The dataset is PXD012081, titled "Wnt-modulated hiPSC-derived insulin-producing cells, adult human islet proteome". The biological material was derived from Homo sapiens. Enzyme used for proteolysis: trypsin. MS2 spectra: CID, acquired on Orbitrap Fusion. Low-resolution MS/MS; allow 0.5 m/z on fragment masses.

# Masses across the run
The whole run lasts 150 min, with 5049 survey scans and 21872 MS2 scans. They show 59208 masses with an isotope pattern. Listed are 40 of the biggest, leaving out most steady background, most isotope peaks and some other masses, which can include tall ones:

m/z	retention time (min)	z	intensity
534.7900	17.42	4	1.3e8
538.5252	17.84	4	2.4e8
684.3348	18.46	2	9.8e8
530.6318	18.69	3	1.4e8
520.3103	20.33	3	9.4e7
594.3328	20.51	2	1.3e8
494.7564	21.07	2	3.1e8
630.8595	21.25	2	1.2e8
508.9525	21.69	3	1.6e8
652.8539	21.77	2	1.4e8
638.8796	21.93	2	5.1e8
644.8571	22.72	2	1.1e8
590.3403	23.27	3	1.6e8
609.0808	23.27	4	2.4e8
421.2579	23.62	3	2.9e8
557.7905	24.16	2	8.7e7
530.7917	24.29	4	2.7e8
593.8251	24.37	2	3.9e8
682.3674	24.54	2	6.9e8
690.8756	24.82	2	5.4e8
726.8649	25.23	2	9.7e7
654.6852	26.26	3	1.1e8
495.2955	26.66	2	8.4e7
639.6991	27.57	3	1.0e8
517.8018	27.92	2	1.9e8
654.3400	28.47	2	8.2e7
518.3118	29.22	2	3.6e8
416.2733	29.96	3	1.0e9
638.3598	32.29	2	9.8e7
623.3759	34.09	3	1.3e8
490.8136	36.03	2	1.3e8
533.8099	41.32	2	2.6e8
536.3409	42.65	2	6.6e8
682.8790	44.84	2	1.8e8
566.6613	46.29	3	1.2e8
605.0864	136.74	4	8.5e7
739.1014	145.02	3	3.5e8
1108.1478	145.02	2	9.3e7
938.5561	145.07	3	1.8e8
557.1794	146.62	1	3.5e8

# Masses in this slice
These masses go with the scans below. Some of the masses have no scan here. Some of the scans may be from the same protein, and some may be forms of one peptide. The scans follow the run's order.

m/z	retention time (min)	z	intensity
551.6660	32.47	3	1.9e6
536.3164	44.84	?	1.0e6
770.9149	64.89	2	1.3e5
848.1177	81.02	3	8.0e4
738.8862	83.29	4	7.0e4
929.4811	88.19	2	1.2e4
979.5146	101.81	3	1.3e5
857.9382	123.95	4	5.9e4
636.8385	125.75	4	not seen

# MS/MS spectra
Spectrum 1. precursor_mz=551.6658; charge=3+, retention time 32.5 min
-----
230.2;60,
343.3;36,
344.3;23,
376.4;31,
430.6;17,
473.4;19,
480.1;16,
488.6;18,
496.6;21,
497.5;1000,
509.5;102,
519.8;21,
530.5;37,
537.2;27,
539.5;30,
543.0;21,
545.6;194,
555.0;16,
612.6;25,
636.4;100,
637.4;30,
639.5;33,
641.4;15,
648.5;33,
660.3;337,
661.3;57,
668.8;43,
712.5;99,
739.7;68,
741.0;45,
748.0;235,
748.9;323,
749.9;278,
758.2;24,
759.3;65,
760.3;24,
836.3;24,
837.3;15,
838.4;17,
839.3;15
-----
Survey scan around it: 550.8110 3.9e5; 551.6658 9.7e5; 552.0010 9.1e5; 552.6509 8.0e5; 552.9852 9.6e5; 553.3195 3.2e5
Possible identities:
1. (+229.16)-SLDDK(+229.16)PYK(+229.16) (confident)
Peak assignments: 376.4 [y1]; 539.5 [y2]; 636.4 [y3]; 497.5 [y4++]; 612.6 [y6++]; 545.6 [b3]; 660.3 [b4]; 509.5 [b5++]; 639.5 [b7++]; 637.4 [y3 13C]; 661.3 [b4 13C]

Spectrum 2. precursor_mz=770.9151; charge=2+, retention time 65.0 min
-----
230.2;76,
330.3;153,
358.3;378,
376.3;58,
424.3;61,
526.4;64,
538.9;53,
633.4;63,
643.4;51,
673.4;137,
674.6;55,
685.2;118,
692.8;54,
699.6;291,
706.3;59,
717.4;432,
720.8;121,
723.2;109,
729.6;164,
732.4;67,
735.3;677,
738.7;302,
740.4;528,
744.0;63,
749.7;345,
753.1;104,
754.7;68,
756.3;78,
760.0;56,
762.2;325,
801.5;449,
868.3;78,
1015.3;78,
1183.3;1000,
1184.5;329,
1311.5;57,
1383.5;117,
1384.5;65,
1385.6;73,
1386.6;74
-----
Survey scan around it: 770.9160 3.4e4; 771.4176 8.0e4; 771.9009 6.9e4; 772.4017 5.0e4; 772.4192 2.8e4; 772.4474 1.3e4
Possible identities:
1. (+229.16)-QPAFQPPAWNR (confident)
Peak assignments: 643.4 [y5]; 740.4 [y6]; 868.3 [y7]; 1183.3 [y10]; 358.3 [b1]; 526.4 [b3]; 673.4 [b4]; 801.5 [b5]; 723.2 [y6-NH3]; 330.3 [a1]; 762.2 [precursor-H2O++]; 674.6 [b4 13C]; 1184.5 [y10 13C]

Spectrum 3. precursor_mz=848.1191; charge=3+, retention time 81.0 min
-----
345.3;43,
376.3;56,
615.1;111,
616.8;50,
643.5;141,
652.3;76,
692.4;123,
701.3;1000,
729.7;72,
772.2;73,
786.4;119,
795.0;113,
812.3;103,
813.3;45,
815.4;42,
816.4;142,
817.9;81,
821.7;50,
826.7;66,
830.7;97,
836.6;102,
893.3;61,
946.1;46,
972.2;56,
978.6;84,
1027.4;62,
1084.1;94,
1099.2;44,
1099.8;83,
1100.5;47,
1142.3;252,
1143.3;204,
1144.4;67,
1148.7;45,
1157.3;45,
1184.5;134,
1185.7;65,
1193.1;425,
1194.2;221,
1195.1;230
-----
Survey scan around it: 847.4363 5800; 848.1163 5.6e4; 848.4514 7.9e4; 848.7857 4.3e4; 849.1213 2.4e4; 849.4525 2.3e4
Possible identities:
1. (+229.16)-DNQGNLK(+229.16)GDGLC(+57.02)C(+57.02)YLK(+229.16) (confident)
Peak assignments: 376.3 [y1]; 652.3 [y3]; 812.3 [y4]; 1142.3 [y7]; 836.6 [y10++]; 978.6 [y13++]; 1099.8 [y15++]; 345.3 [b1]; 615.1 [b7++]; 643.5 [b8++]; 701.3 [b9++]; 786.4 [b11++]; 946.1 [b13++]; 1027.4 [b14++]; 1084.1 [b15++]; 813.3 [y4 13C]; 1143.3 [y7 13C]

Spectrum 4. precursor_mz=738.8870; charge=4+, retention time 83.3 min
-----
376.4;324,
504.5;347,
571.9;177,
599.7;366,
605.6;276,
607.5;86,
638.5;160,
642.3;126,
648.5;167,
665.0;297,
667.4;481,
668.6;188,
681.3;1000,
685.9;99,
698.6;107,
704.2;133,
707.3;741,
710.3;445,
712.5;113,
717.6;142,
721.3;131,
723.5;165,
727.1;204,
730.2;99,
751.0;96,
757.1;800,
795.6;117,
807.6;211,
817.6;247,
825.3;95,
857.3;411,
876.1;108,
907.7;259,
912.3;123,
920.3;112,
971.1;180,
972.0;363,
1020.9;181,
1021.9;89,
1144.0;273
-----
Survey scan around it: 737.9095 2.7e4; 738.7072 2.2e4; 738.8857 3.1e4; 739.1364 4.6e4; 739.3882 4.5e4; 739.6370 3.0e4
Possible identities:
1. (+229.16)-M(+15.99)DK(+229.16)NASTFEDVTQVSSAYQK(+229.16) (fairly confident)
Peak assignments: 376.4 [y1]; 504.5 [y2]; 667.4 [y3]; 825.3 [y5]; 857.3 [b11++]; 972.0 [b13++]; 1020.9 [b14++]; 1144.0 [b17++]; 807.6 [b10++ or y5-H2O]; 907.7 [b12++ or y14-H2O++]; 668.6 [y3 13C]

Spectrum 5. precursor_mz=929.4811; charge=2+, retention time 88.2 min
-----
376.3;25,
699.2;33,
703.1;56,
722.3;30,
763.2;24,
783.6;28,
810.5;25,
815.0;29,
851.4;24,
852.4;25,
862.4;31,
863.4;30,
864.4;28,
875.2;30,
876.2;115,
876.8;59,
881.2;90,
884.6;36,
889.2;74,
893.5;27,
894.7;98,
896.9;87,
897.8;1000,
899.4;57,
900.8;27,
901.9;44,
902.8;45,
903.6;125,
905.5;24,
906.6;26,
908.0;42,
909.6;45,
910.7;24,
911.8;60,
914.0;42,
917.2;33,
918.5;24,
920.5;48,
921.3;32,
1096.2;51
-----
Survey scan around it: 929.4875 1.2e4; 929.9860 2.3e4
Possible identities:
1. (+229.16)-LM(+15.99)ASDMIESC(+57.02)VK(+229.16) (tentative)
2. (+229.16)-LMASDM(+15.99)IESC(+57.02)VK(+229.16) (doubtful)
Peak assignments, taking the likeliest candidate: 376.3 [y1]; 722.3 [y4]; 851.4 [y5]; 894.7 [b6]

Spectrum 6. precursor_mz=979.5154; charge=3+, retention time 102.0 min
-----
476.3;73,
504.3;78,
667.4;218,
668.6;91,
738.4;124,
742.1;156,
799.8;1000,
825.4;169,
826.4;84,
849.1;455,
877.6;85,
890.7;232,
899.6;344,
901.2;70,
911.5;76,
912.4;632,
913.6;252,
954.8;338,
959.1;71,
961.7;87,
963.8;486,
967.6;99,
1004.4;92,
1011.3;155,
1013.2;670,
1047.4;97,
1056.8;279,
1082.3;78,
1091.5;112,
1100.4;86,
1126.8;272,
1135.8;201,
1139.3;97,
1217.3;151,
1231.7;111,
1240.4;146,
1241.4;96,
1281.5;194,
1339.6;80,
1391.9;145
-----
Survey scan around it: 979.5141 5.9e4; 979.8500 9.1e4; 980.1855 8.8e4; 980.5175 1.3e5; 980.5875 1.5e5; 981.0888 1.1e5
Against scan 4, the neutral mass is about 15.99 Da lighter. The peaks in common include that scan's y2, y3 and y5. Shifted by that mass, divided by the ion's charge: that scan's b11++ to 849.1, b13++ to 963.8, b14++ to 1013.2, b17++ to 1135.8.
Possible identities:
1. (+229.16)-MDK(+229.16)NASTFEDVTQVSSAYQK(+229.16) (confident)
Peak assignments: 504.3 [y2]; 667.4 [y3]; 738.4 [y4]; 825.4 [y5]; 912.4 [y6]; 1011.3 [y7]; 1139.3 [y8]; 1240.4 [y9]; 1339.6 [y10]; 476.3 [b2]; 742.1 [b9++]; 799.8 [b10++]; 849.1 [b11++]; 899.6 [b12++]; 963.8 [b13++]; 1013.2 [b14++]; 1056.8 [b15++]; 1100.4 [b16++]; 1135.8 [b17++]; 1217.3 [b18++]; 1281.5 [b19++]; 1047.4 [b15-H2O++]; 954.8 [b13-H2O++ or b13-NH3++]; 1004.4 [b14-NH3++ or b14-H2O++]; 1091.5 [b16-NH3++ or b16-H2O++]; 668.6 [y3 13C]; 826.4 [y5 13C]; 1241.4 [y9 13C]

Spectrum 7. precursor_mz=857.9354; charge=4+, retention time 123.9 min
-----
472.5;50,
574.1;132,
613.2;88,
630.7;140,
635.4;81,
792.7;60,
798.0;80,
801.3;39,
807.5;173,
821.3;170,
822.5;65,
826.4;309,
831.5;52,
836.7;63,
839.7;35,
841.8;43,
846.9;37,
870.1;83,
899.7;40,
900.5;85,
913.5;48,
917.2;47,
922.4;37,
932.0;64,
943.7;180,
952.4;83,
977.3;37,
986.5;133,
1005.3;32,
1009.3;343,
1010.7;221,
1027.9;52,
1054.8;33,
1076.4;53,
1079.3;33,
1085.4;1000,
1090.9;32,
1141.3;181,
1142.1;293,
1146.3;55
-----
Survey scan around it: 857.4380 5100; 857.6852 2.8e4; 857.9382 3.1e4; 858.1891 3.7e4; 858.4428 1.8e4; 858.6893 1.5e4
Possible identities:
1. (+229.16)-SGSTESLN(+0.98)PRPQTTISPADLHGMWYPTVR (tentative)
2. (+229.16)-SGSTESLNPRPQ(+0.98)TTISPADLHGMWYPTVR (doubtful)
3. (+229.16)-SGSTESLNPRPQTTISPADLHGMWYPTVR via the M+1 peak (doubtful)
Peak assignments, taking the likeliest candidate: 635.4 [y5]; 821.3 [y6]; 952.4 [y7]; 1009.3 [y8]; 1146.3 [y9]; 574.1 [y9++]; 922.4 [y16++]; 900.5 [b15++]; 943.7 [b16++]; 1142.1 [b20++]; 807.5 [b21+++]; 826.4 [b22+++]; 870.1 [b23+++]; 986.5 [b25+++]; 630.7 [b10++ or y10++]; 1085.4 [y19++ or b19++]; 822.5 [y6 13C]

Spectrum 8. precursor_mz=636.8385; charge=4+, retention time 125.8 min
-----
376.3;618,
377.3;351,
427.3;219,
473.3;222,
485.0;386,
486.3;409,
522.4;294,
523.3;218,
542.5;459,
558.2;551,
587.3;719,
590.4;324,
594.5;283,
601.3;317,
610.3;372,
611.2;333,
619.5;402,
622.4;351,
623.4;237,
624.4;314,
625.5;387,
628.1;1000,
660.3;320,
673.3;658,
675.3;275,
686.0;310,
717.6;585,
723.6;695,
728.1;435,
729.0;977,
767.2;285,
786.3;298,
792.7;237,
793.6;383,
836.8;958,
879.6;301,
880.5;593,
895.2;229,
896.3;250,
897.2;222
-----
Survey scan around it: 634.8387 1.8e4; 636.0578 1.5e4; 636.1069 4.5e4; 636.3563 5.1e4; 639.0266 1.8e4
Possible identities:
1. (+229.16)-QSLDLSSEWWDDK(+229.16)LHAR (confident)
Peak assignments: 792.7 [y10++]; 836.8 [y11++]; 587.3 [y12+++]; 673.3 [b4]; 786.3 [b5]; 767.2 [b15+++]; 427.3 [b2-H2O or y5++]; 558.2 [b3 or y11+++]

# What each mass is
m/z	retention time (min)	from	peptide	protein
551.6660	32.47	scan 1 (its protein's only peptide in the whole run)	(+229.16)-SLDDK(+229.16)PYK(+229.16)	ZNF22 (rests on one peptide)
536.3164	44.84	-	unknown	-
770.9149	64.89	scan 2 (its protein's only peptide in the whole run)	(+229.16)-QPAFQPPAWNR	BLTP3A (rests on one peptide)
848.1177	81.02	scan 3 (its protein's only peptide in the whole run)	(+229.16)-DNQGNLK(+229.16)GDGLC(+57.02)C(+57.02)YLK(+229.16)	HTATSF1 (rests on one peptide)
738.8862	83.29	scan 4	(+229.16)-M(+15.99)DK(+229.16)NASTFEDVTQVSSAYQK(+229.16)	CTTN
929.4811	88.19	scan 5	(+229.16)-LM(+15.99)ASDMIESC(+57.02)VK(+229.16) (site uncertain)	CADPS
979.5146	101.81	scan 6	(+229.16)-MDK(+229.16)NASTFEDVTQVSSAYQK(+229.16)	CTTN
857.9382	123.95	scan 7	(+229.16)-SGSTESLN(+0.98)PRPQTTISPADLHGMWYPTVR (only a guess)	COG3, if the peptide is right
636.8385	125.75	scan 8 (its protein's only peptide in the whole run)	(+229.16)-QSLDLSSEWWDDK(+229.16)LHAR	BRMS1 (rests on one peptide)